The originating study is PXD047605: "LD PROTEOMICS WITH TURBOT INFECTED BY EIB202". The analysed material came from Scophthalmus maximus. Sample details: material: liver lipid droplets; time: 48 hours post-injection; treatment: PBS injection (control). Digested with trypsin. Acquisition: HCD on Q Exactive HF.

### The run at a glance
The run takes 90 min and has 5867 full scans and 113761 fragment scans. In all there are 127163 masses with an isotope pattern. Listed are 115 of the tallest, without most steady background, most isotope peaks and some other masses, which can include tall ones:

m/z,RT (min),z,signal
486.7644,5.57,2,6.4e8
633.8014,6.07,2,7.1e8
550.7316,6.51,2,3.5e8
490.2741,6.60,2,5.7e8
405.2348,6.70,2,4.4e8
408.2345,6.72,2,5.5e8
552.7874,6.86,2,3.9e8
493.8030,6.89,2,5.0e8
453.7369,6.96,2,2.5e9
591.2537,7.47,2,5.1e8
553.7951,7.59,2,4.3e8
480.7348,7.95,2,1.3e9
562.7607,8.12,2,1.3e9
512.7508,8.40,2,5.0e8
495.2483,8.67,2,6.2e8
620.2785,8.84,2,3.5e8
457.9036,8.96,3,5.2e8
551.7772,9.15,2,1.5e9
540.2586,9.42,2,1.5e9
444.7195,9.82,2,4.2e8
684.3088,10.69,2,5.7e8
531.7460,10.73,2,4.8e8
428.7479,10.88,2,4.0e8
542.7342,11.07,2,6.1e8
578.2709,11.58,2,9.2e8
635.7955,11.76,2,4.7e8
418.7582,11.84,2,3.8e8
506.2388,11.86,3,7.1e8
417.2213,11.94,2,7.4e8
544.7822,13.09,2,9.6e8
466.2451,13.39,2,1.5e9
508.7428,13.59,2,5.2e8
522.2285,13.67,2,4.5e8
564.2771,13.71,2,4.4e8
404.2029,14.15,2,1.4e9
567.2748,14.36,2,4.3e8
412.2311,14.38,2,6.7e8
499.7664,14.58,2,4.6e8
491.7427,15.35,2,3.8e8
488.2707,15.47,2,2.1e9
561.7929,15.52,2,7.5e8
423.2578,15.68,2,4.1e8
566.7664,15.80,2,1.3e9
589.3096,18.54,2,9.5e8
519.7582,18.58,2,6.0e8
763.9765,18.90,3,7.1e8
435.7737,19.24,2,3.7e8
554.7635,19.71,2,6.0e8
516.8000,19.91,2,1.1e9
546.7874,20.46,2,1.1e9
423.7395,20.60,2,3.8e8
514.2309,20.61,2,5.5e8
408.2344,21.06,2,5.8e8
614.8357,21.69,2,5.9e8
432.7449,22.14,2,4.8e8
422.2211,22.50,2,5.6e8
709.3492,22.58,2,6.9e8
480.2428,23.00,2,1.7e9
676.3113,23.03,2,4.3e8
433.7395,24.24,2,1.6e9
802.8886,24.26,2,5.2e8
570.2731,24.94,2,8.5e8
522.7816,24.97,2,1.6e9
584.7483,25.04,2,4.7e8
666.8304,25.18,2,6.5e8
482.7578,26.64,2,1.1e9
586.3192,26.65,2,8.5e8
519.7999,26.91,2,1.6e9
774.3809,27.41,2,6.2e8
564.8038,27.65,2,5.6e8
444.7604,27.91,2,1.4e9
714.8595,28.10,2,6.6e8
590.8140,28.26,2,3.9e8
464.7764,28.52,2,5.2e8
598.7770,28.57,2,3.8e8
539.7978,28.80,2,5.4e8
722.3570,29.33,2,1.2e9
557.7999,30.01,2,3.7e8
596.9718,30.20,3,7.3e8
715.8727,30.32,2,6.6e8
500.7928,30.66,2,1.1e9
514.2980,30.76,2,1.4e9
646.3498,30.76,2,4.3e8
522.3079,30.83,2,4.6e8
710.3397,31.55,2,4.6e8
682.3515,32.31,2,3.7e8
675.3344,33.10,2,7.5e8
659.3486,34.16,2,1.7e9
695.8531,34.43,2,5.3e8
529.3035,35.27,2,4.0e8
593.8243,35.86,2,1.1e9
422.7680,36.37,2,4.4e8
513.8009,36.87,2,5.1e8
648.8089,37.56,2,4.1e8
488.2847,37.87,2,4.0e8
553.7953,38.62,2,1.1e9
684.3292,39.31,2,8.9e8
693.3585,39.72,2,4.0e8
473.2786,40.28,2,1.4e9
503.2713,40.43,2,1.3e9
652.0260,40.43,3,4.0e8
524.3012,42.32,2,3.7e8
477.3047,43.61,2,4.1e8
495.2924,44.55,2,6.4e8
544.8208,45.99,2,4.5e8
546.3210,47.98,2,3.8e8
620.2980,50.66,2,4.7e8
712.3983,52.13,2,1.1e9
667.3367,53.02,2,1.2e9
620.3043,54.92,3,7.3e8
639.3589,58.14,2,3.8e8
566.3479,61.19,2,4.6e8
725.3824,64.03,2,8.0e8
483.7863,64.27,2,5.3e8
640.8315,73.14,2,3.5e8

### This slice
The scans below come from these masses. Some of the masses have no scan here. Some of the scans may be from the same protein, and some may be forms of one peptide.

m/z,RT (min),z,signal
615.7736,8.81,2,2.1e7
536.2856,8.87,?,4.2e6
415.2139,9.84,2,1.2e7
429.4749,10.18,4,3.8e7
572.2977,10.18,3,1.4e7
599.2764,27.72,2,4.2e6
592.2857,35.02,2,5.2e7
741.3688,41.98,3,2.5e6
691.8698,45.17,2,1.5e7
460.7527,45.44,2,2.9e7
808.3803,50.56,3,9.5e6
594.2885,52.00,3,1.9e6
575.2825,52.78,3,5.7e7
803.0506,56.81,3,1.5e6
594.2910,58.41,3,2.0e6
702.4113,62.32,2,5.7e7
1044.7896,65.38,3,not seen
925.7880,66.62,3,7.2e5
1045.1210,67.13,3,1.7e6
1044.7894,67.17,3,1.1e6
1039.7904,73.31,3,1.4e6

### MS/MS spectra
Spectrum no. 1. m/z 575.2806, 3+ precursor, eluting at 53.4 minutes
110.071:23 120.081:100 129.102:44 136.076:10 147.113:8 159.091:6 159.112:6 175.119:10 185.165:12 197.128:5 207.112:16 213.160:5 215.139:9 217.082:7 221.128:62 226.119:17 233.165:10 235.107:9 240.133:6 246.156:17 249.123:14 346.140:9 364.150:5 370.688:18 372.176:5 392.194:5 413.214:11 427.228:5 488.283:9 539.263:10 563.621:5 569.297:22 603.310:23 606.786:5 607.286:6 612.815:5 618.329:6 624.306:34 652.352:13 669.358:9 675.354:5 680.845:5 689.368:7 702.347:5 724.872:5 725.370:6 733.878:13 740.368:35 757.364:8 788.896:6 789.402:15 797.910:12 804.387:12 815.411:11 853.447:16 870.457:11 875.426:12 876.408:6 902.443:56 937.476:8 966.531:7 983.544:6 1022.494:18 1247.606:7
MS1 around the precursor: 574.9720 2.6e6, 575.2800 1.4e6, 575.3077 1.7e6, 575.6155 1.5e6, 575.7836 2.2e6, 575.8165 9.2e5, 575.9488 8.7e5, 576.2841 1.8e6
Top hit: FSELPQFADYLHEK [high]
Labelled peaks: 147.113 = y1, 413.214 = y3, 207.112 = y3(2+), 689.368 = y5, 804.387 = y6, 875.426 = y7, 1022.494 = y8, 1247.606 = y10, 624.306 = y10(2+), 680.845 = y11(2+), 235.107 = b2, 364.150 = b3, 702.347 = b6, 129.102 = y1-18, 346.140 = b3-18, 902.443 = b8-18, 110.071 = imm. H, 120.081 = imm. F, 136.076 = imm. Y
Probably co-isolated: KQELEEILHDLEAR, 3+, precursor 574.97. Ions: 175.119 = y1, 246.156 = y2, 488.283 = y4, 603.310 = y5, 740.368 = y6, 853.447 = y7, 870.457 = b7, 966.531 = y8, 983.544 = b8

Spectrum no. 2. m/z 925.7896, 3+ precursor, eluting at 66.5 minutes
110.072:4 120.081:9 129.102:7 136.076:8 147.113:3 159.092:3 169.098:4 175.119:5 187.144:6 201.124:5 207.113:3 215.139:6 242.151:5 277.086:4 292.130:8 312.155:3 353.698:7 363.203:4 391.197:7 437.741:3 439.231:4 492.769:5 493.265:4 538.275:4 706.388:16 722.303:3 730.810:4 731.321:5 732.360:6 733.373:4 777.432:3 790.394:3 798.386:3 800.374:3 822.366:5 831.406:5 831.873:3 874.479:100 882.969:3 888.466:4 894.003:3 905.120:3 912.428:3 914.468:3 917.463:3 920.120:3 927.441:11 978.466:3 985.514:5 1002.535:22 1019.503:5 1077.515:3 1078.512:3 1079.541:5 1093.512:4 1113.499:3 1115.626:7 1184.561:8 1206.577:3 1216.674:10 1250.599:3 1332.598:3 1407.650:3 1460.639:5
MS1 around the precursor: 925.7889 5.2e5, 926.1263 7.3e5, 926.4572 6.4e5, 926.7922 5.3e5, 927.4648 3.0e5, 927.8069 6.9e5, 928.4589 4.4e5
Top hit: SFGVFLM(ox)NSNAM(ox)EVTLQPAPAVTYR [high]
Labelled peaks: 175.119 = y1, 439.231 = y3, 706.388 = y6, 353.698 = y6(2+), 777.432 = y7, 874.479 = y8, 437.741 = y8(2+), 1002.535 = y9, 1115.626 = y10, 1216.674 = y11, 292.130 = b3, 391.197 = b4, 538.275 = b5, 798.386 = b7, 912.428 = b8, 1113.499 = b10, 1184.561 = b11, 1460.639 = b13, 985.514 = y9-17, 492.769 = y9-18(2+), 493.265 = y9-17(2+), 207.113 = a2, 363.203 = a4, 920.120 = precursor-17(3+), 169.098 = int(PA), 187.144 = int(TL-28), 201.124 = int(VT), 215.139 = int(TL), 242.151 = int(LQ), 277.086 = int(M(ox)E), 120.081 = imm. F, 136.076 = imm. Y
Probably co-isolated: GRPTYEALMQMEYLDM(ox)VVNESQR, 3+, precursor 926.10. Ions: 732.360 = y6, 978.466 = y8, 1019.503 = b9, 1206.577 = y10, 1407.650 = b12

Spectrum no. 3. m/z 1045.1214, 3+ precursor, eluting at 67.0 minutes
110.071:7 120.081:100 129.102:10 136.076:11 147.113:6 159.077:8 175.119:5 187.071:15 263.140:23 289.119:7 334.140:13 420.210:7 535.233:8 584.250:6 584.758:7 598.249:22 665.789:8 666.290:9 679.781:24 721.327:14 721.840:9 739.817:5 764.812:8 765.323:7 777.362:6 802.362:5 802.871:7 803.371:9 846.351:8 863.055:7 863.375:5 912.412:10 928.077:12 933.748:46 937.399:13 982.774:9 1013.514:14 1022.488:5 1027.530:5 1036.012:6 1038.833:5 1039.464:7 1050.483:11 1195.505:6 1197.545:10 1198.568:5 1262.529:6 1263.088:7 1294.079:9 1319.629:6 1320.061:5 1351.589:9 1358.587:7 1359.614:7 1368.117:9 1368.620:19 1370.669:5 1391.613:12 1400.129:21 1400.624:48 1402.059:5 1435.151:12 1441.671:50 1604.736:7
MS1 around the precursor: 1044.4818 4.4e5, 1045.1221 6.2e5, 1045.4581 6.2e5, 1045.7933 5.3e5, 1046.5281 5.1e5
Top hit: DAFPN(deam)GGM(ox)HNLYGHYPFFLC(cam)LEDESGK with an M+1 precursor [fairly high]; alternatively DAFPNGGM(ox)HN(deam)LYGHYPFFLC(cam)LEDESGK with an M+1 precursor [very low]
Labelled peaks (best match): 147.113 = y1, 420.210 = y4, 535.233 = y5, 777.362 = y7, 937.399 = y8, 1050.483 = y9, 1197.545 = y10, 1441.671 = y12, 721.327 = y12(2+), 1604.736 = y13, 802.871 = y13(2+), 1294.079 = y22(2+), 1351.589 = y23(2+), 1400.129 = y24(2+), 933.748 = y24(3+), 982.774 = y25(3+), 187.071 = b2, 334.140 = b3, 764.812 = b14(2+), 846.351 = b15(2+), 129.102 = y1-18, 1368.117 = y24-64(2+), 1391.613 = y24-17(2+), 159.077 = a2, 110.071 = imm. H, 120.081 = imm. F, 136.076 = imm. Y, 803.371 = y13(2+) iso1, 1368.620 = y24-64(2+) iso1, 1400.624 = y24(2+) iso1

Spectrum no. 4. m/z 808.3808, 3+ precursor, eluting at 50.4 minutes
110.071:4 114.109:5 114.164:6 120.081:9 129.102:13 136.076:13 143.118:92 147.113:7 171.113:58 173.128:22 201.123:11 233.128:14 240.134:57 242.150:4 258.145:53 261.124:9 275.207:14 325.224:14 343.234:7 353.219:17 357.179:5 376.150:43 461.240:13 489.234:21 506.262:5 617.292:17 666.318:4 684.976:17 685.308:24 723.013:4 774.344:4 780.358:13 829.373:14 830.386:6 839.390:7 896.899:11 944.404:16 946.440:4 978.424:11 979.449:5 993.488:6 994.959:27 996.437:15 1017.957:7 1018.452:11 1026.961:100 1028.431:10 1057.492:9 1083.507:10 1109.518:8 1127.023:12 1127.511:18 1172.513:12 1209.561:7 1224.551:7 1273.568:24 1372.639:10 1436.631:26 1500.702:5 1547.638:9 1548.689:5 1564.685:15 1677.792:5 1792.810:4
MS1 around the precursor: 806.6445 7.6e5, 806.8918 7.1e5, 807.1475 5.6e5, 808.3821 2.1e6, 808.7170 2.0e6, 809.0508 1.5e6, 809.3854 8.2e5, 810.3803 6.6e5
Top hit: AVSLPYDIQYTDIDYM(ox)EDKK [high]
Labelled peaks: 147.113 = y1, 275.207 = y2, 666.318 = y5, 829.373 = y6, 944.404 = y7, 1057.492 = y8, 1172.513 = y9, 1273.568 = y10, 1436.631 = y11, 1564.685 = y12, 1677.792 = y13, 839.390 = y13(2+), 1792.810 = y14, 896.899 = y14(2+), 978.424 = y15(2+), 1026.961 = y16(2+), 1083.507 = y17(2+), 1127.023 = y18(2+), 171.113 = b2, 258.145 = b3, 129.102 = y1-18, 993.488 = y8-64, 1209.561 = y10-64, 1547.638 = y12-17, 774.344 = y12-17(2+), 830.386 = y13-18(2+), 946.440 = y15-64(2+), 994.959 = y16-64(2+), 1017.957 = y16-18(2+), 1018.452 = y16-17(2+), 240.134 = b3-18, 353.219 = b4-18, 143.118 = a2, 173.128 = int(SL-28), 201.123 = int(SL), 233.128 = int(PY-28), 242.150 = int(IQ), 261.124 = int(PY), 357.179 = int(DIQ), 376.150 = int(PYD), 461.240 = int(SLPY), 489.234 = int(LPYD), 506.262 = int(IQYT), 617.292 = int(PYDIQ), 780.358 = int(PYDIQY), 136.076 = imm. Y

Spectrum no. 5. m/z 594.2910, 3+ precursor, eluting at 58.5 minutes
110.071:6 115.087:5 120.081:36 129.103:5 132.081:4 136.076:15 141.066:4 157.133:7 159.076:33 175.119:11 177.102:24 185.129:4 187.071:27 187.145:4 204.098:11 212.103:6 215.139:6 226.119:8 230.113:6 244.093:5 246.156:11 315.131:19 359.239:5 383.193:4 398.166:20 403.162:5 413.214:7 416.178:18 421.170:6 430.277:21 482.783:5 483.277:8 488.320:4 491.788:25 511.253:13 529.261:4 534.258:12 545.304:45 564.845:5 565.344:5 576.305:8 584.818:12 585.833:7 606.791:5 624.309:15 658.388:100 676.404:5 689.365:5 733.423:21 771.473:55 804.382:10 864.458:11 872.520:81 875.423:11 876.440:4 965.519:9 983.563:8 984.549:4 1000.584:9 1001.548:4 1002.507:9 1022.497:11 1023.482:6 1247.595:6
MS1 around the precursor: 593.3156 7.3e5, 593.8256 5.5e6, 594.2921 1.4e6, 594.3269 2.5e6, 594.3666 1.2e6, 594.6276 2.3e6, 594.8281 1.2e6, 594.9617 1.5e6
Against scan 1, this peptide measures about 57.03 Da heavier. Shared peaks include that scan's y3, y5, y6, y7, y8, y10 and y10(2+). Shifted by that mass: that scan's b3 to 421.170.
Top hit: (cam)-FSELPQFADYLHEK [medium]; alternatively FSE(cam)LPQFADYLHEK [very low]
The doubt is over which residue is modified.
Labelled peaks (best match): 413.214 = y3, 689.365 = y5, 804.382 = y6, 875.423 = y7, 1022.497 = y8, 1247.595 = y10, 624.309 = y10(2+), 421.170 = b3, 534.258 = b4, 129.103 = y1-18, 403.162 = b3-18, 177.102 = a1, 110.071 = imm. H, 120.081 = imm. F, 136.076 = imm. Y

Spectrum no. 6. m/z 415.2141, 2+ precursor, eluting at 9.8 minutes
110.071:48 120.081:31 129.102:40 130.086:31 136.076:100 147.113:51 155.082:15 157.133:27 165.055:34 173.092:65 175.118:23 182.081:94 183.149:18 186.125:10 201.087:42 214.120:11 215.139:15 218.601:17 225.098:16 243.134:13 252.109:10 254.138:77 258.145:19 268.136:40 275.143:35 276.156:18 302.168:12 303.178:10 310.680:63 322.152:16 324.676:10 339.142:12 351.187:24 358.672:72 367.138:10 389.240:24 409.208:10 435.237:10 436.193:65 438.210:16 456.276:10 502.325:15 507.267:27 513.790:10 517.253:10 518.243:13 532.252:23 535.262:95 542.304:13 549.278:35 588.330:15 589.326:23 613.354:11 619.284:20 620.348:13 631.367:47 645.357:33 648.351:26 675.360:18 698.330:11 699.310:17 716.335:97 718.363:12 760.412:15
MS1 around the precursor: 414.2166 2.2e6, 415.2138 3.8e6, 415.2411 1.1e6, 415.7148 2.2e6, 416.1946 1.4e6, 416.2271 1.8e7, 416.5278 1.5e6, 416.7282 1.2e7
Top hit: LPSHNVY [high]
Labelled peaks: 182.081 = y1, 532.252 = y4, 619.284 = y5, 716.335 = y6, 358.672 = y6(2+), 435.237 = b4, 549.278 = b5, 275.143 = b5(2+), 648.351 = b6, 324.676 = b6(2+), 698.330 = y6-18, 699.310 = y6-17, 183.149 = a2, 620.348 = a6, 322.152 = int(PSH), 339.142 = int(SHN), 436.193 = int(PSHN), 438.210 = int(SHNV), 535.262 = int(PSHNV), 110.071 = imm. H, 136.076 = imm. Y

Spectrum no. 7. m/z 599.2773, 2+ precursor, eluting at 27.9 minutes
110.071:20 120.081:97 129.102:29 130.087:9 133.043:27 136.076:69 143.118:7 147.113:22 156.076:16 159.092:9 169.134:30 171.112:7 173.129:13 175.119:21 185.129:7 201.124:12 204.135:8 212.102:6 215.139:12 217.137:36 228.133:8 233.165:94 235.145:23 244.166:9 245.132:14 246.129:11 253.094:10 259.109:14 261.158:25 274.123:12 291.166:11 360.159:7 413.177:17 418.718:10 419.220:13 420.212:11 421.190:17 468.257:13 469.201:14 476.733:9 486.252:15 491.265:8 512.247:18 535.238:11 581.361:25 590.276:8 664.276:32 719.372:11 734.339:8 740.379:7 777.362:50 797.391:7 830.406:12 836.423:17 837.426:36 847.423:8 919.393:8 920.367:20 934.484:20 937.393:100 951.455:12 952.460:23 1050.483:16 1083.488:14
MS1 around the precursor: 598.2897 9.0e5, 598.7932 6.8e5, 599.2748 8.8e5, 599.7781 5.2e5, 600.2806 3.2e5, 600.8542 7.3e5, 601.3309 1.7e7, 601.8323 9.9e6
Top hit: FLC(cam)LEDESGK [high]
Labelled peaks: 147.113 = y1, 204.135 = y2, 291.166 = y3, 420.212 = y4, 535.238 = y5, 664.276 = y6, 777.362 = y7, 937.393 = y8, 469.201 = y8(2+), 1050.483 = y9, 261.158 = b2, 421.190 = b3, 129.102 = y1-18, 130.087 = y1-17, 919.393 = y8-18, 920.367 = y8-17, 233.165 = a2, 590.276 = precursor-18(2+), 246.129 = int(LC(cam)-28), 274.123 = int(LC(cam)), 120.081 = imm. F, 133.043 = imm. C(cam)

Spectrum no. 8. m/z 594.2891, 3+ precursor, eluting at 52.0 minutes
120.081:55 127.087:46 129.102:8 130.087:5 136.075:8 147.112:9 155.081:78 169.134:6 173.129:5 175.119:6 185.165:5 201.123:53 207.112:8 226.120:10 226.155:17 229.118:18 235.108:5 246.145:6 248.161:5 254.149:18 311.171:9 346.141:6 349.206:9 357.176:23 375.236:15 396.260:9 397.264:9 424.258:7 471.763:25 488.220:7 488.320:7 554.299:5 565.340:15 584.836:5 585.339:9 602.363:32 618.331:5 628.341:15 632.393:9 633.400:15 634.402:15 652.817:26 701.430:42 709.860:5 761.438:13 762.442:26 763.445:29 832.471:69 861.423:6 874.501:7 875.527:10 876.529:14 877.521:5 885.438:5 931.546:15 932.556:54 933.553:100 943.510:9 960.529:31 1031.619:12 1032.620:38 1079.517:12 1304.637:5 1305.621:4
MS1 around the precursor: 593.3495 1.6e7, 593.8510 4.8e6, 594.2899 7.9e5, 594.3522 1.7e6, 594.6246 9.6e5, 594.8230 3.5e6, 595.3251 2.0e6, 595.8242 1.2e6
Top hit: FSELPQFADYLH(cam)EK [very low]; alternatively FSELPQFAD(cam)YLHEK [very low]
The doubt is over which residue is modified.
Labelled peaks (best match): 147.112 = y1, 861.423 = y6, 1079.517 = y8, 1304.637 = y10, 652.817 = y10(2+), 235.108 = b2, 129.102 = y1-18, 130.087 = y1-17, 346.141 = b3-18, 207.112 = a2, 120.081 = imm. F, 136.075 = imm. Y

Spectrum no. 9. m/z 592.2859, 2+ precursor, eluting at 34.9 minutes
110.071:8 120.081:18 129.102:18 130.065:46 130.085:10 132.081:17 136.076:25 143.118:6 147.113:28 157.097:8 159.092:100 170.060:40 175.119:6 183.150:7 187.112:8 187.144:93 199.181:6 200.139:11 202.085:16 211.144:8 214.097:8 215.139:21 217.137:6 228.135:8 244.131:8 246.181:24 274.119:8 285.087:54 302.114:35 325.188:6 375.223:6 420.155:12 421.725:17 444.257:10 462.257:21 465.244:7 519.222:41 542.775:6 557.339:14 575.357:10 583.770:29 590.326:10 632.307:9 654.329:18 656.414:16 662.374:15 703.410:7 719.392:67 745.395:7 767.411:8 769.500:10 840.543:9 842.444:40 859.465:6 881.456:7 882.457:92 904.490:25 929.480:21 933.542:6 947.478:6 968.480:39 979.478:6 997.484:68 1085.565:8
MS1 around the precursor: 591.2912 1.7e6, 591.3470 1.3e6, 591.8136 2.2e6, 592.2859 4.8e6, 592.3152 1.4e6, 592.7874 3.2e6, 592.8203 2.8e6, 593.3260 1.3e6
Top hit: WDYGSLSEVK [high]
Labelled peaks: 147.113 = y1, 246.181 = y2, 375.223 = y3, 462.257 = y4, 662.374 = y6, 719.392 = y7, 882.457 = y8, 997.484 = y9, 302.114 = b2, 129.102 = y1-18, 130.085 = y1-17, 979.478 = y9-18, 274.119 = a2, 583.770 = precursor-17(2+), 136.076 = imm. Y, 159.092 = imm. W
Probably co-isolated: VGVSPLLPC(cam)DK, 2+, precursor 592.82. Ions: 157.097 = b2, 519.222 = y4, 632.307 = y5, 745.395 = y6, 842.444 = y7, 929.480 = y8, 1085.565 = y10

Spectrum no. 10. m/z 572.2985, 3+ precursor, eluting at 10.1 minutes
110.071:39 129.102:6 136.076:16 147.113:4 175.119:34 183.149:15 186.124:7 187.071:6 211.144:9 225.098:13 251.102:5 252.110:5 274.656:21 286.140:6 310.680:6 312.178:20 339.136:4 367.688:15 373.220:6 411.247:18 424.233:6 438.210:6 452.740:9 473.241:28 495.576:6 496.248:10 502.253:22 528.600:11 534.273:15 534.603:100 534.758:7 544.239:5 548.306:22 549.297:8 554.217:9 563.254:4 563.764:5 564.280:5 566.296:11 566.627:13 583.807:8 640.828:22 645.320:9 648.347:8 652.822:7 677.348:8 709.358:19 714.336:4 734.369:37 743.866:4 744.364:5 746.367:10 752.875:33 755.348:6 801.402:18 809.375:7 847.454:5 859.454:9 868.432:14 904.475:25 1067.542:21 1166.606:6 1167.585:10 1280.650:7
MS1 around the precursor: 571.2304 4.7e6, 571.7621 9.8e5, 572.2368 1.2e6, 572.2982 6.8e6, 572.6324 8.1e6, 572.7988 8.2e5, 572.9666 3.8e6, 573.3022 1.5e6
Relative to scan 6, this peptide measures about 885.46 Da heavier. Shared peaks include scan 6's b6. Moved by the same mass, divided by the ion's charge: scan 6's y1 to 1067.542 (y9 here), y6(2+) to 801.402 (y14(2+) here).
Top hit: LPSHNVYGLGEHVHR [high]
Labelled peaks: 175.119 = y1, 312.178 = y2, 411.247 = y3, 548.306 = y4, 274.656 = y4(2+), 677.348 = y5, 734.369 = y6, 367.688 = y6(2+), 847.454 = y7, 424.233 = y7(2+), 904.475 = y8, 452.740 = y8(2+), 1067.542 = y9, 534.273 = y9(2+), 1166.606 = y10, 583.807 = y10(2+), 1280.650 = y11, 640.828 = y11(2+), 709.358 = y12(2+), 473.241 = y12(3+), 752.875 = y13(2+), 502.253 = y13(3+), 801.402 = y14(2+), 534.603 = y14(3+), 211.144 = b2, 648.347 = b6, 868.432 = b8, 1167.585 = b11, 652.822 = b12(2+), 743.866 = y13-18(2+), 744.364 = y13-17(2+), 183.149 = a2, 566.296 = precursor-18(3+), 566.627 = precursor-17(3+), 187.071 = int(GE), 225.098 = int(SH), 252.110 = int(HN), 438.210 = int(SHNV), 110.071 = imm. H, 136.076 = imm. Y

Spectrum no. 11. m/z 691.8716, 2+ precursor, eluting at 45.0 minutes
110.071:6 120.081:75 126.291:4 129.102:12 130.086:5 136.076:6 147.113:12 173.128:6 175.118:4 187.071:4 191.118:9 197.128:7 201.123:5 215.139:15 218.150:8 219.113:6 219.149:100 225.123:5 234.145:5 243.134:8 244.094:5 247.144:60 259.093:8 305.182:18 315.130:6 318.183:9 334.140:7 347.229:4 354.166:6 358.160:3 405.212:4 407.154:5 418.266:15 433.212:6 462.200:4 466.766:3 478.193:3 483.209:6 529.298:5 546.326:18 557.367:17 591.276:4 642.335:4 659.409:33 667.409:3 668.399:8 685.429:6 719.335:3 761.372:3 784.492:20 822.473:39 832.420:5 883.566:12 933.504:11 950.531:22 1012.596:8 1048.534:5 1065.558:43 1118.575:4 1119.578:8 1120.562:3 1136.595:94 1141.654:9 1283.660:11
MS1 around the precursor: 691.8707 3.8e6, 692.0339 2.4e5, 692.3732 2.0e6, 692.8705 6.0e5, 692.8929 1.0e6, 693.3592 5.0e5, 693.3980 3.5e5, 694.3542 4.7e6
Top hit: VFADQYLQLSAK [high]
Labelled peaks: 147.113 = y1, 218.150 = y2, 305.182 = y3, 418.266 = y4, 546.326 = y5, 659.409 = y6, 822.473 = y7, 950.531 = y8, 1065.558 = y9, 1136.595 = y10, 1283.660 = y11, 642.335 = y11(2+), 247.144 = b2, 318.183 = b3, 433.212 = b4, 129.102 = y1-18, 130.086 = y1-17, 201.123 = y2-17, 529.298 = y5-17, 933.504 = y8-17, 466.766 = y8-18(2+), 1048.534 = y9-17, 1118.575 = y10-18, 1119.578 = y10-17, 219.149 = a2, 405.212 = a4, 187.071 = int(AD), 191.118 = int(FA-28), 219.113 = int(FA), 244.094 = int(DQ), 315.130 = int(ADQ), 334.140 = int(FAD), 407.154 = int(DQY), 462.200 = int(FADQ), 478.193 = int(ADQY), 120.081 = imm. F, 136.076 = imm. Y

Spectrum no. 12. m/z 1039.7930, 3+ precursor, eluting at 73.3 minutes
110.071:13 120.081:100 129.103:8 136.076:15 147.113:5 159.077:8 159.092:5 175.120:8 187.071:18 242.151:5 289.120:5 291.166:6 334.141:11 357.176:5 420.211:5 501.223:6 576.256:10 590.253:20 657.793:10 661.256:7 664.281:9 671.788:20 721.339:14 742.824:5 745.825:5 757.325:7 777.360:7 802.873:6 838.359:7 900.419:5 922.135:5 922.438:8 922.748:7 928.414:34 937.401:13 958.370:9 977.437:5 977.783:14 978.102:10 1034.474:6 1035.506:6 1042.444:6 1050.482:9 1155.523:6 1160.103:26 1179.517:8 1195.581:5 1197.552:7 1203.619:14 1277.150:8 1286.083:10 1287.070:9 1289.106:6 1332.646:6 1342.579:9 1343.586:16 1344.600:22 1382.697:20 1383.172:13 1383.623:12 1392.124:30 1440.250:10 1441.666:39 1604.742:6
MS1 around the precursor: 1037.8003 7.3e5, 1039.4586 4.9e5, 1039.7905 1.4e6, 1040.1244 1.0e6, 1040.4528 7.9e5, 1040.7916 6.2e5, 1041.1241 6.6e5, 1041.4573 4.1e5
Top hit: DAFPN(deam)GGMHNLYGHYPFFLC(cam)LEDESGK with an M+1 precursor [fairly high]
Labelled peaks: 147.113 = y1, 291.166 = y3, 420.211 = y4, 664.281 = y6, 777.360 = y7, 937.401 = y8, 1050.482 = y9, 1197.552 = y10, 1344.600 = y11, 1441.666 = y12, 721.339 = y12(2+), 1604.742 = y13, 802.873 = y13(2+), 1286.083 = y22(2+), 1343.586 = y23(2+), 1392.124 = y24(2+), 928.414 = y24(3+), 977.437 = y25(3+), 187.071 = b2, 334.141 = b3, 838.359 = b15(2+), 129.103 = y1-18, 1179.517 = y10-18, 1383.623 = y24-17(2+), 159.077 = a2, 110.071 = imm. H, 120.081 = imm. F, 136.076 = imm. Y

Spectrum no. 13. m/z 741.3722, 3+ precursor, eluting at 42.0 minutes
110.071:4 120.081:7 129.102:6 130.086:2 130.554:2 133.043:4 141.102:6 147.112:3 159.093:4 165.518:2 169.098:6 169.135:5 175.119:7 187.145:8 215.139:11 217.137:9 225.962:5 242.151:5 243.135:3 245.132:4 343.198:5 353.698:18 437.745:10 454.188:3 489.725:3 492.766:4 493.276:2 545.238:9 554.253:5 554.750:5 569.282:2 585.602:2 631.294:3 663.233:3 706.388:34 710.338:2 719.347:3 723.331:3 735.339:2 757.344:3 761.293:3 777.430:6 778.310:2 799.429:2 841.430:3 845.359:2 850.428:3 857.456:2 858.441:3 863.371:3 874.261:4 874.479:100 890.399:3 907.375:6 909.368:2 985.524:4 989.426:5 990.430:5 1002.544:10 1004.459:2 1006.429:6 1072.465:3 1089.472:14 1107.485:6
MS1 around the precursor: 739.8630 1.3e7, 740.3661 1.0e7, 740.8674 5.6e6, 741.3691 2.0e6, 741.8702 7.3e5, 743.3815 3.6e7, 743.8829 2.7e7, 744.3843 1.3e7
Relative to scan 2, this peptide measures about 553.25 Da lighter. Shared peaks include scan 2's y1, y6, y6(2+), y7, y8, y8(2+) and y9. Moved by the same mass: scan 2's b7 to 245.132 (b2 here), b11 to 631.294 (b6 here), b13 to 907.375 (b8 here).
Top hit: LMNSNAM(ox)EVTLQPAPAVTYR [high]
Labelled peaks: 175.119 = y1, 706.388 = y6, 353.698 = y6(2+), 777.430 = y7, 874.479 = y8, 437.745 = y8(2+), 1002.544 = y9, 245.132 = b2, 631.294 = b6, 778.310 = b7, 907.375 = b8, 1006.429 = b9, 1107.485 = b10, 857.456 = y8-17, 985.524 = y9-17, 492.766 = y9-18(2+), 761.293 = b7-17, 989.426 = b9-17, 1089.472 = b10-18, 217.137 = a2, 141.102 = int(PA-28), 169.098 = int(PA), 187.145 = int(TL-28), 215.139 = int(TL), 242.151 = int(LQ), 343.198 = int(TLQ), 990.430 = b9-17 iso1

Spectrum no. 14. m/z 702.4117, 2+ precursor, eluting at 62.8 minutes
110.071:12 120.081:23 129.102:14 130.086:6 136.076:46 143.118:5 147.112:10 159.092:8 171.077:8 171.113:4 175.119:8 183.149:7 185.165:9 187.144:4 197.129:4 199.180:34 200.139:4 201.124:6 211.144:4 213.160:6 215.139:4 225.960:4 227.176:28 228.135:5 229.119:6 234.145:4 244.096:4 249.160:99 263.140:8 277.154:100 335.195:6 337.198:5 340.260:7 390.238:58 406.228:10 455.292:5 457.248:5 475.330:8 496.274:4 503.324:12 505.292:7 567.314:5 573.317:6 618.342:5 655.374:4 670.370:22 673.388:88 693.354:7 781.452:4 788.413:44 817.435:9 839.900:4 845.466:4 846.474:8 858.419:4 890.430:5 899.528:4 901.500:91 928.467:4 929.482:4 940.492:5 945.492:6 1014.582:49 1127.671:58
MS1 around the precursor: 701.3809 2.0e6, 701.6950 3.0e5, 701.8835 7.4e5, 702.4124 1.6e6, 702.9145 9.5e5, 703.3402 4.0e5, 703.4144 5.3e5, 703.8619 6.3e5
Top hit: YILILDPAVATSK [high]
Labelled peaks: 147.112 = y1, 234.145 = y2, 335.195 = y3, 406.228 = y4, 505.292 = y5, 673.388 = y7, 337.198 = y7(2+), 788.413 = y8, 901.500 = y9, 1014.582 = y10, 1127.671 = y11, 277.154 = b2, 390.238 = b3, 503.324 = b4, 899.528 = b8, 129.102 = y1-18, 130.086 = y1-17, 655.374 = y7-18, 249.160 = a2, 475.330 = a4, 143.118 = int(AV-28), 171.113 = int(AV), 199.180 = int(IL-28), 201.124 = int(LD-28), 227.176 = int(IL), 229.119 = int(LD), 340.260 = int(ILI), 136.076 = imm. Y

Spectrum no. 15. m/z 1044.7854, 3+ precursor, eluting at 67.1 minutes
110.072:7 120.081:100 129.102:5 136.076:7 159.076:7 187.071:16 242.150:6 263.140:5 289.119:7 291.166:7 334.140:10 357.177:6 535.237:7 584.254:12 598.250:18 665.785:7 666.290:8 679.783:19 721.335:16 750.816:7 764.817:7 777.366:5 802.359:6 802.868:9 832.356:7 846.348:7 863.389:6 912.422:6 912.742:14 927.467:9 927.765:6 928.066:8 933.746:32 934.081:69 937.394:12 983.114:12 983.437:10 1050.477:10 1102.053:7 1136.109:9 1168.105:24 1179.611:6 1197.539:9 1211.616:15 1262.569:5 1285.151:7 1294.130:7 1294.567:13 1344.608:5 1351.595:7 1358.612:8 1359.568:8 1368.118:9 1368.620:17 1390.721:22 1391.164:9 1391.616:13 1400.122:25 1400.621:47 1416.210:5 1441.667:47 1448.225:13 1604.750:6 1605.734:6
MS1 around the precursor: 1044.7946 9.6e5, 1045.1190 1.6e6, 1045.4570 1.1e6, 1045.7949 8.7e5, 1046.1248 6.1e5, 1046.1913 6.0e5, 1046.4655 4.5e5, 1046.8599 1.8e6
Against scan 7, this peptide measures about 1934.79 Da heavier. Recurring here: scan 7's y3, y5, y7, y8 and y9.
Top hit: DAFPNGGM(ox)HN(deam)LYGHYPFFLC(cam)LEDESGK [medium]; alternatively DAFPN(deam)GGM(ox)HNLYGHYPFFLC(cam)LEDESGK [very low]
The doubt is over which residue is modified.
Labelled peaks (best match): 291.166 = y3, 535.237 = y5, 777.366 = y7, 937.394 = y8, 1050.477 = y9, 1197.539 = y10, 1344.608 = y11, 1441.667 = y12, 721.335 = y12(2+), 802.868 = y13(2+), 1294.567 = y22(2+), 1351.595 = y23(2+), 1400.122 = y24(2+), 933.746 = y24(3+), 187.071 = b2, 334.140 = b3, 764.817 = b14(2+), 846.348 = b15(2+), 129.102 = y1-18, 1262.569 = y22-64(2+), 1368.118 = y24-64(2+), 584.254 = b6-18, 159.076 = a2, 110.072 = imm. H, 120.081 = imm. F, 136.076 = imm. Y, 934.081 = y24(3+) iso1, 1368.620 = y24-64(2+) iso1, 1400.621 = y24(2+) iso1

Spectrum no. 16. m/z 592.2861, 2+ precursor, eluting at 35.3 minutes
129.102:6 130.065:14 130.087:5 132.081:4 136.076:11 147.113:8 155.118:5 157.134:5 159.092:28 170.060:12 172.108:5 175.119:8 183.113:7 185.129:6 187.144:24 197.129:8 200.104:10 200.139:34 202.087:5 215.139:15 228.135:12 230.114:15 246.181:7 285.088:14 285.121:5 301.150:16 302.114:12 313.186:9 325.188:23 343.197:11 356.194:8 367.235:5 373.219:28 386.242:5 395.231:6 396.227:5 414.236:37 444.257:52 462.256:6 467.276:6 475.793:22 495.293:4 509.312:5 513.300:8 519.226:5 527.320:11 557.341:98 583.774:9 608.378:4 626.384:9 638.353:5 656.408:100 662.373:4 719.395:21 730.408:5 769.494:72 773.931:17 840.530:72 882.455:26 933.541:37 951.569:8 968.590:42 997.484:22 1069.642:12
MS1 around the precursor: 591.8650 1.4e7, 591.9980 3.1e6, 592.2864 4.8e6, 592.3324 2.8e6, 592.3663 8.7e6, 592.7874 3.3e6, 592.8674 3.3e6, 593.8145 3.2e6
Same precursor as scan 9 and at about the same time. The peaks in common include that scan's b2, y1, y2, y4, y6, y7, y8 and y9.
Top hit: WDYGSLSEVK [fairly high]
Labelled peaks: 147.113 = y1, 246.181 = y2, 462.256 = y4, 662.373 = y6, 719.395 = y7, 882.455 = y8, 997.484 = y9, 302.114 = b2, 129.102 = y1-18, 130.087 = y1-17, 583.774 = precursor-17(2+), 136.076 = imm. Y, 159.092 = imm. W
Probably co-isolated: ITQALVLAPTR, 2+, precursor 591.86. Ions: 175.119 = y1, 215.139 = b2, 343.197 = b3, 373.219 = y3, 414.236 = b4, 444.257 = y4, 527.320 = b5, 557.341 = y5, 626.384 = b6, 656.408 = y6, 769.494 = y7, 840.530 = y8, 968.590 = y9, 1069.642 = y10

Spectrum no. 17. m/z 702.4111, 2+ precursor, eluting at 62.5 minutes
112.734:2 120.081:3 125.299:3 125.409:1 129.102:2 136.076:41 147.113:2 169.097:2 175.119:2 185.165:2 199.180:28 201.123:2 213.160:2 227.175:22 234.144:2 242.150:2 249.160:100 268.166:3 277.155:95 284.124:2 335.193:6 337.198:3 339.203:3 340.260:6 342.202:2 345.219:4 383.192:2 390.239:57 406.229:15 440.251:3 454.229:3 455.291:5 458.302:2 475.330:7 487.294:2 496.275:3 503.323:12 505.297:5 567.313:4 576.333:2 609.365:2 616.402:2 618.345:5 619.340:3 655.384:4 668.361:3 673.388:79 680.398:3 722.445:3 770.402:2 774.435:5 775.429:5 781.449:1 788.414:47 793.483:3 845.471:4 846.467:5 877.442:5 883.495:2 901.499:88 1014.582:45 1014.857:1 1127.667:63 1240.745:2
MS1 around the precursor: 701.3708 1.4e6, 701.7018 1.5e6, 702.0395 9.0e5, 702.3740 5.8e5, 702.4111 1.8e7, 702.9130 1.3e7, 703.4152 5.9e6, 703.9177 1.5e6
Same precursor as scan 14 and at about the same time. The peaks in common include scan 14's y4, y5, y7, y7(2+), y8, y9, y10 and y11.
Top hit: YILILDPAVATSK [high]
Labelled peaks: 147.113 = y1, 234.144 = y2, 335.193 = y3, 406.229 = y4, 505.297 = y5, 576.333 = y6, 673.388 = y7, 337.198 = y7(2+), 788.414 = y8, 901.499 = y9, 1014.582 = y10, 1127.667 = y11, 1240.745 = y12, 277.155 = b2, 390.239 = b3, 503.323 = b4, 616.402 = b5, 129.102 = y1-18, 770.402 = y8-18, 883.495 = y9-18, 249.160 = a2, 475.330 = a4, 169.097 = int(PA), 199.180 = int(IL-28), 227.175 = int(IL), 242.150 = int(AVA), 268.166 = int(PAV), 284.124 = int(DPA), 339.203 = int(PAVA), 340.260 = int(ILI), 342.202 = int(ILD), 383.192 = int(DPAV), 440.251 = int(PAVAT), 136.076 = imm. Y

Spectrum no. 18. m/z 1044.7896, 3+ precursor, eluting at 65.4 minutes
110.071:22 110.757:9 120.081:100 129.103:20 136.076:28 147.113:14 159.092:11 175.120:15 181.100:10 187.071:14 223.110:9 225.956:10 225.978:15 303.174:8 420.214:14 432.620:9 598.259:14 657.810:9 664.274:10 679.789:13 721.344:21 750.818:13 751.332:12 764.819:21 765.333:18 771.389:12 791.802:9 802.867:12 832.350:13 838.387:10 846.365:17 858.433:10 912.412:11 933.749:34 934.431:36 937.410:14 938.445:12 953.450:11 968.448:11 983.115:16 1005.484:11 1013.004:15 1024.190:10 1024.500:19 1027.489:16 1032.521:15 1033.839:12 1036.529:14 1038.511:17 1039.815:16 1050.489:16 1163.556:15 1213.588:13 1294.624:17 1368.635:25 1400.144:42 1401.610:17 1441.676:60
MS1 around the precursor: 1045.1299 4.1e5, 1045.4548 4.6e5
Relative to scan 7, the neutral mass is about 1934.81 Da heavier. Shared peaks include that scan's y1, y4, y6, y8 and y9.
Top hit: DAFPN(deam)GGM(ox)HNLYGHYPFFLC(cam)LEDESGK [fairly high]; alternatively DAFPNGGM(ox)HN(deam)LYGHYPFFLC(cam)LEDESGK [very low]
Labelled peaks (best match): 147.113 = y1, 420.214 = y4, 664.274 = y6, 937.410 = y8, 1050.489 = y9, 1441.676 = y12, 721.344 = y12(2+), 802.867 = y13(2+), 1163.556 = y19(2+), 1400.144 = y24(2+), 933.749 = y24(3+), 187.071 = b2, 764.819 = b14(2+), 846.365 = b15(2+), 129.103 = y1-18, 110.071 = imm. H, 120.081 = imm. F, 136.076 = imm. Y

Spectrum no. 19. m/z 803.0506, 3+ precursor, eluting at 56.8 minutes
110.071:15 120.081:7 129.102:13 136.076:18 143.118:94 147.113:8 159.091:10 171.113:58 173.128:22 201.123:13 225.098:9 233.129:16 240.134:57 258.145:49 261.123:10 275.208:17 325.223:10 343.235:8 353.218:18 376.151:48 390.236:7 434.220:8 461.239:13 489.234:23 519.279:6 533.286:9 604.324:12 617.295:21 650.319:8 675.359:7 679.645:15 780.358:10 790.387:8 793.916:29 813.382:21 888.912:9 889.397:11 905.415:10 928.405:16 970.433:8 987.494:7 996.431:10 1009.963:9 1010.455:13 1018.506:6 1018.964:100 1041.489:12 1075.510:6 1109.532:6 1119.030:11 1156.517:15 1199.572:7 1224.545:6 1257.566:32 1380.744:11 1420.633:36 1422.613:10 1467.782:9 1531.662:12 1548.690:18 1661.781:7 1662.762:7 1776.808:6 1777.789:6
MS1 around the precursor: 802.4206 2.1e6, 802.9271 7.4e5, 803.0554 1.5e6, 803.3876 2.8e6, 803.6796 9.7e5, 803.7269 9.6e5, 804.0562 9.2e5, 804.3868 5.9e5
Relative to scan 4, this peptide measures about 15.99 Da lighter. Recurring here: that scan's b2, b3, y1 and y2. Shifted by that mass: that scan's y5 to 650.319, y6 to 813.382, y7 to 928.405, y8 to 1041.489, y9 to 1156.517.
Top hit: AVSLPYDIQYTDIDYMEDKK [high]
Labelled peaks: 147.113 = y1, 275.208 = y2, 390.236 = y3, 519.279 = y4, 650.319 = y5, 813.382 = y6, 928.405 = y7, 1041.489 = y8, 1156.517 = y9, 1257.566 = y10, 1420.633 = y11, 1548.690 = y12, 1661.781 = y13, 1776.808 = y14, 888.912 = y14(2+), 970.433 = y15(2+), 1018.964 = y16(2+), 1075.510 = y17(2+), 1119.030 = y18(2+), 171.113 = b2, 258.145 = b3, 129.102 = y1-18, 1531.662 = y12-17, 1009.963 = y16-18(2+), 1010.455 = y16-17(2+), 240.134 = b3-18, 353.218 = b4-18, 143.118 = a2, 173.128 = int(SL-28), 201.123 = int(SL), 233.129 = int(PY-28), 261.123 = int(PY), 376.151 = int(PYD), 461.239 = int(SLPY), 489.234 = int(LPYD), 617.295 = int(PYDIQ), 780.358 = int(PYDIQY), 136.076 = imm. Y

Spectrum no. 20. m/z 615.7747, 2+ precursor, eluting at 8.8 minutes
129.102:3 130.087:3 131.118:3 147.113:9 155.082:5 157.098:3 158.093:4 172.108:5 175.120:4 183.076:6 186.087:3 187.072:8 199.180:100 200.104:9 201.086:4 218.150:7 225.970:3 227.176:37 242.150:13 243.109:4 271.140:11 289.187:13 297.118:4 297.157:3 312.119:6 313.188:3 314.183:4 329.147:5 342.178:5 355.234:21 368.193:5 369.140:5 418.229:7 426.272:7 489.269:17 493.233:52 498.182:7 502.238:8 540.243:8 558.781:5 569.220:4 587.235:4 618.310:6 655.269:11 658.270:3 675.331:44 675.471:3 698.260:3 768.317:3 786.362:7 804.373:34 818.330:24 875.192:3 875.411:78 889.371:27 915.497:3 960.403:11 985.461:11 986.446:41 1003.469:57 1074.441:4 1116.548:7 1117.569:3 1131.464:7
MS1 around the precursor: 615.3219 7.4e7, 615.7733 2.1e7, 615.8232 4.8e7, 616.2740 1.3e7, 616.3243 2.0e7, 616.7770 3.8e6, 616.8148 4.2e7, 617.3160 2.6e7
Top hit: VGNAAYDSYDR [fairly high]
Labelled peaks: 175.120 = y1, 540.243 = y4, 655.269 = y5, 818.330 = y6, 889.371 = y7, 960.403 = y8, 1074.441 = y9, 1131.464 = y10, 157.098 = b2, 271.140 = b3, 342.178 = b4, 158.093 = y1-17, 129.102 = a2, 314.183 = a4
Probably co-isolated: IIQAEGEAEAAK, 2+, precursor 615.32. Ions: 147.113 = y1, 218.150 = y2, 227.176 = b2, 289.187 = y3, 355.234 = b3, 418.229 = y4, 426.272 = b4, 489.269 = y5, 618.310 = y6, 675.331 = y7, 804.373 = y8, 875.411 = y9, 1003.469 = y10, 1116.548 = y11

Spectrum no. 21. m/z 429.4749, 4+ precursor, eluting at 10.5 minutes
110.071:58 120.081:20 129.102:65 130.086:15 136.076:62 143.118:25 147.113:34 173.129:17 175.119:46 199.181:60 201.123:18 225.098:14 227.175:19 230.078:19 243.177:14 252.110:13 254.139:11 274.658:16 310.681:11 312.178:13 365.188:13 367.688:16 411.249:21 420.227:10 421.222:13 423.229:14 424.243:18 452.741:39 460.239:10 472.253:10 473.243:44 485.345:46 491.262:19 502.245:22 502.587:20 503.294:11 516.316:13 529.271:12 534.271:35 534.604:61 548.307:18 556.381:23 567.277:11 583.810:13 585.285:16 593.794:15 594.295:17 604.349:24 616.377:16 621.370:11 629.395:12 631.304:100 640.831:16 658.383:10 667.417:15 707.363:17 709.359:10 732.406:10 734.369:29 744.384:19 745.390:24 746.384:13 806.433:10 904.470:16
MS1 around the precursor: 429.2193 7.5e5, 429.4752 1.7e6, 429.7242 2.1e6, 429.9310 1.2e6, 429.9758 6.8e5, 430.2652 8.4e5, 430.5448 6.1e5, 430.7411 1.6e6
The same neutral mass as scan 10, at another charge and at about the same time. The peaks in common include that scan's y8(2+), y9(2+), y10(2+), y11(2+), y12(2+), y12(3+), y13(3+) and y14(3+).
Top hit: LPSHNVYGLGEHVHR [high]
Labelled peaks: 175.119 = y1, 312.178 = y2, 411.249 = y3, 548.307 = y4, 274.658 = y4(2+), 734.369 = y6, 367.688 = y6(2+), 904.470 = y8, 452.741 = y8(2+), 534.271 = y9(2+), 583.810 = y10(2+), 640.831 = y11(2+), 709.359 = y12(2+), 473.243 = y12(3+), 502.245 = y13(3+), 534.604 = y14(3+), 491.262 = b9(2+), 110.071 = imm. H, 136.076 = imm. Y

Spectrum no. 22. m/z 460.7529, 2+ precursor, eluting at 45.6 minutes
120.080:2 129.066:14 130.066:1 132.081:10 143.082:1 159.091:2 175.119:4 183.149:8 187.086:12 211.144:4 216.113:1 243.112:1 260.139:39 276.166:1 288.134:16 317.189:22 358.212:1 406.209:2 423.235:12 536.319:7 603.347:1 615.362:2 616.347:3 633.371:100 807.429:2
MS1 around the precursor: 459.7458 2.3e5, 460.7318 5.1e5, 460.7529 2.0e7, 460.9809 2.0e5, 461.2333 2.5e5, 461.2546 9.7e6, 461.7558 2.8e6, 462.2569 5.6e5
Top hit: TWPIFTR [high]
Labelled peaks: 175.119 = y1, 276.166 = y2, 423.235 = y3, 536.319 = y4, 633.371 = y5, 317.189 = y5(2+), 288.134 = b2, 406.209 = y3-17, 615.362 = y5-18, 616.347 = y5-17, 260.139 = a2, 183.149 = int(PI-28), 211.144 = int(PI), 358.212 = int(PIF), 120.080 = imm. F, 159.091 = imm. W

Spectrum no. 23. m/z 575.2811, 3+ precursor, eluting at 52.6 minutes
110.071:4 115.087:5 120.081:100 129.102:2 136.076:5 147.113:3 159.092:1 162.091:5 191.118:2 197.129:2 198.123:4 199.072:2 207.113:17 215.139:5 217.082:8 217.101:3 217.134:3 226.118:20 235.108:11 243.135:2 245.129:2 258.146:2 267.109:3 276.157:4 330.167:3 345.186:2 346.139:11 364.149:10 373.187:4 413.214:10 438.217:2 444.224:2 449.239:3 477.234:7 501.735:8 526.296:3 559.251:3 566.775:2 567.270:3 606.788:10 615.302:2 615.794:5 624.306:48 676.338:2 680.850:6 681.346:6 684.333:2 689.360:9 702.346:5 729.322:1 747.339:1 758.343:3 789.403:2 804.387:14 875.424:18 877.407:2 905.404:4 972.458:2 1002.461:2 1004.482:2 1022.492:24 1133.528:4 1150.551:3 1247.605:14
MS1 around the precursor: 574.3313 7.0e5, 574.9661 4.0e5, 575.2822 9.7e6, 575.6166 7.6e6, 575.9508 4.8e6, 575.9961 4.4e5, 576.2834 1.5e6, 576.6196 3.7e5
The same precursor as scan 1. The peaks in common include scan 1's y3(2+), y5, y6, y7, y8, y10, y10(2+) and y11(2+).
Top hit: FSELPQFADYLHEK [high]
Labelled peaks: 147.113 = y1, 276.157 = y2, 413.214 = y3, 207.113 = y3(2+), 526.296 = y4, 689.360 = y5, 345.186 = y5(2+), 804.387 = y6, 875.424 = y7, 438.217 = y7(2+), 1022.492 = y8, 1150.551 = y9, 1247.605 = y10, 624.306 = y10(2+), 680.850 = y11(2+), 235.108 = b2, 364.149 = b3, 477.234 = b4, 702.346 = b6, 129.102 = y1-18, 258.146 = y2-18, 1004.482 = y8-18, 1133.528 = y9-17, 566.775 = y9-18(2+), 567.270 = y9-17(2+), 615.302 = y10-18(2+), 615.794 = y10-17(2+), 346.139 = b3-18, 684.333 = b6-18, 449.239 = a4, 198.123 = int(PQ-28), 199.072 = int(SE-18), 215.139 = int(EL-28), 217.082 = int(SE), 226.118 = int(PQ), 243.135 = int(EL), 267.109 = int(HE), 330.167 = int(SEL), 373.187 = int(PQF), 444.224 = int(PQFA), 559.251 = int(PQFAD), 110.071 = imm. H, 120.081 = imm. F, 136.076 = imm. Y, 681.346 = y11(2+) iso1

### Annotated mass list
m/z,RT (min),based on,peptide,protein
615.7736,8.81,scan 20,VGNAAYDSYDR,alpha-glucosidase (A0A8D3C296)
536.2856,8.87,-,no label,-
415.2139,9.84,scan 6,LPSHNVY,alpha-glucosidase (A0A8D3C296)
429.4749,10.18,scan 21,LPSHNVYGLGEHVHR,alpha-glucosidase (A0A8D3C296)
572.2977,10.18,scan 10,LPSHNVYGLGEHVHR,alpha-glucosidase (A0A8D3C296)
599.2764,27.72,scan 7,FLC(cam)LEDESGK,alpha-glucosidase (A0A8D3C296)
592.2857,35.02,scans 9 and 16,WDYGSLSEVK,alpha-glucosidase (A0A8D3C296)
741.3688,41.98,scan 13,LMNSNAM(ox)EVTLQPAPAVTYR,alpha-glucosidase (A0A8D3C296)
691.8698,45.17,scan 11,VFADQYLQLSAK,alpha-glucosidase (A0A8D3C296)
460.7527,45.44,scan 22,TWPIFTR,alpha-glucosidase (A0A8D3C296)
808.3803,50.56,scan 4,AVSLPYDIQYTDIDYM(ox)EDKK,alpha-glucosidase (A0A8D3C296)
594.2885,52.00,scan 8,FSELPQFADYLH(cam)EK (only a guess),"alpha-glucosidase (A0A8D3C296), if the peptide is right"
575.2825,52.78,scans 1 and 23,FSELPQFADYLHEK,alpha-glucosidase (A0A8D3C296)
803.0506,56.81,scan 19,AVSLPYDIQYTDIDYMEDKK,alpha-glucosidase (A0A8D3C296)
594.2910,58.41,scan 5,(cam)-FSELPQFADYLHEK (uncertain),"alpha-glucosidase (A0A8D3C296), if the peptide is right"
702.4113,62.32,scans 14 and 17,YILILDPAVATSK,alpha-glucosidase (A0A8D3C296)
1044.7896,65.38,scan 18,DAFPN(deam)GGM(ox)HNLYGHYPFFLC(cam)LEDESGK,alpha-glucosidase (A0A8D3C296)
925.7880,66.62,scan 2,SFGVFLM(ox)NSNAM(ox)EVTLQPAPAVTYR,alpha-glucosidase (A0A8D3C296)
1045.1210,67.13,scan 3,DAFPN(deam)GGM(ox)HNLYGHYPFFLC(cam)LEDESGK with an M+1 precursor,alpha-glucosidase (A0A8D3C296)
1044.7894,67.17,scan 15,DAFPNGGM(ox)HN(deam)LYGHYPFFLC(cam)LEDESGK (site uncertain),alpha-glucosidase (A0A8D3C296)
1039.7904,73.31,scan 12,DAFPN(deam)GGMHNLYGHYPFFLC(cam)LEDESGK with an M+1 precursor,alpha-glucosidase (A0A8D3C296)

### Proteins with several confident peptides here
- Scans 1, 2, 3, 4, 6, 7, 9, 10, 11, 12, 13, 14, 15, 16, 17, 18, 19, 20, 21, 22 and 23: 13 peptides of alpha-glucosidase (si, A0A8D3C296). These scans cover residues 207-233, 243-301, 346-355, 363-382, 391-404, 408-420 and 422-432 of its 1825 residues. Scans 5 and 8 may belong here too.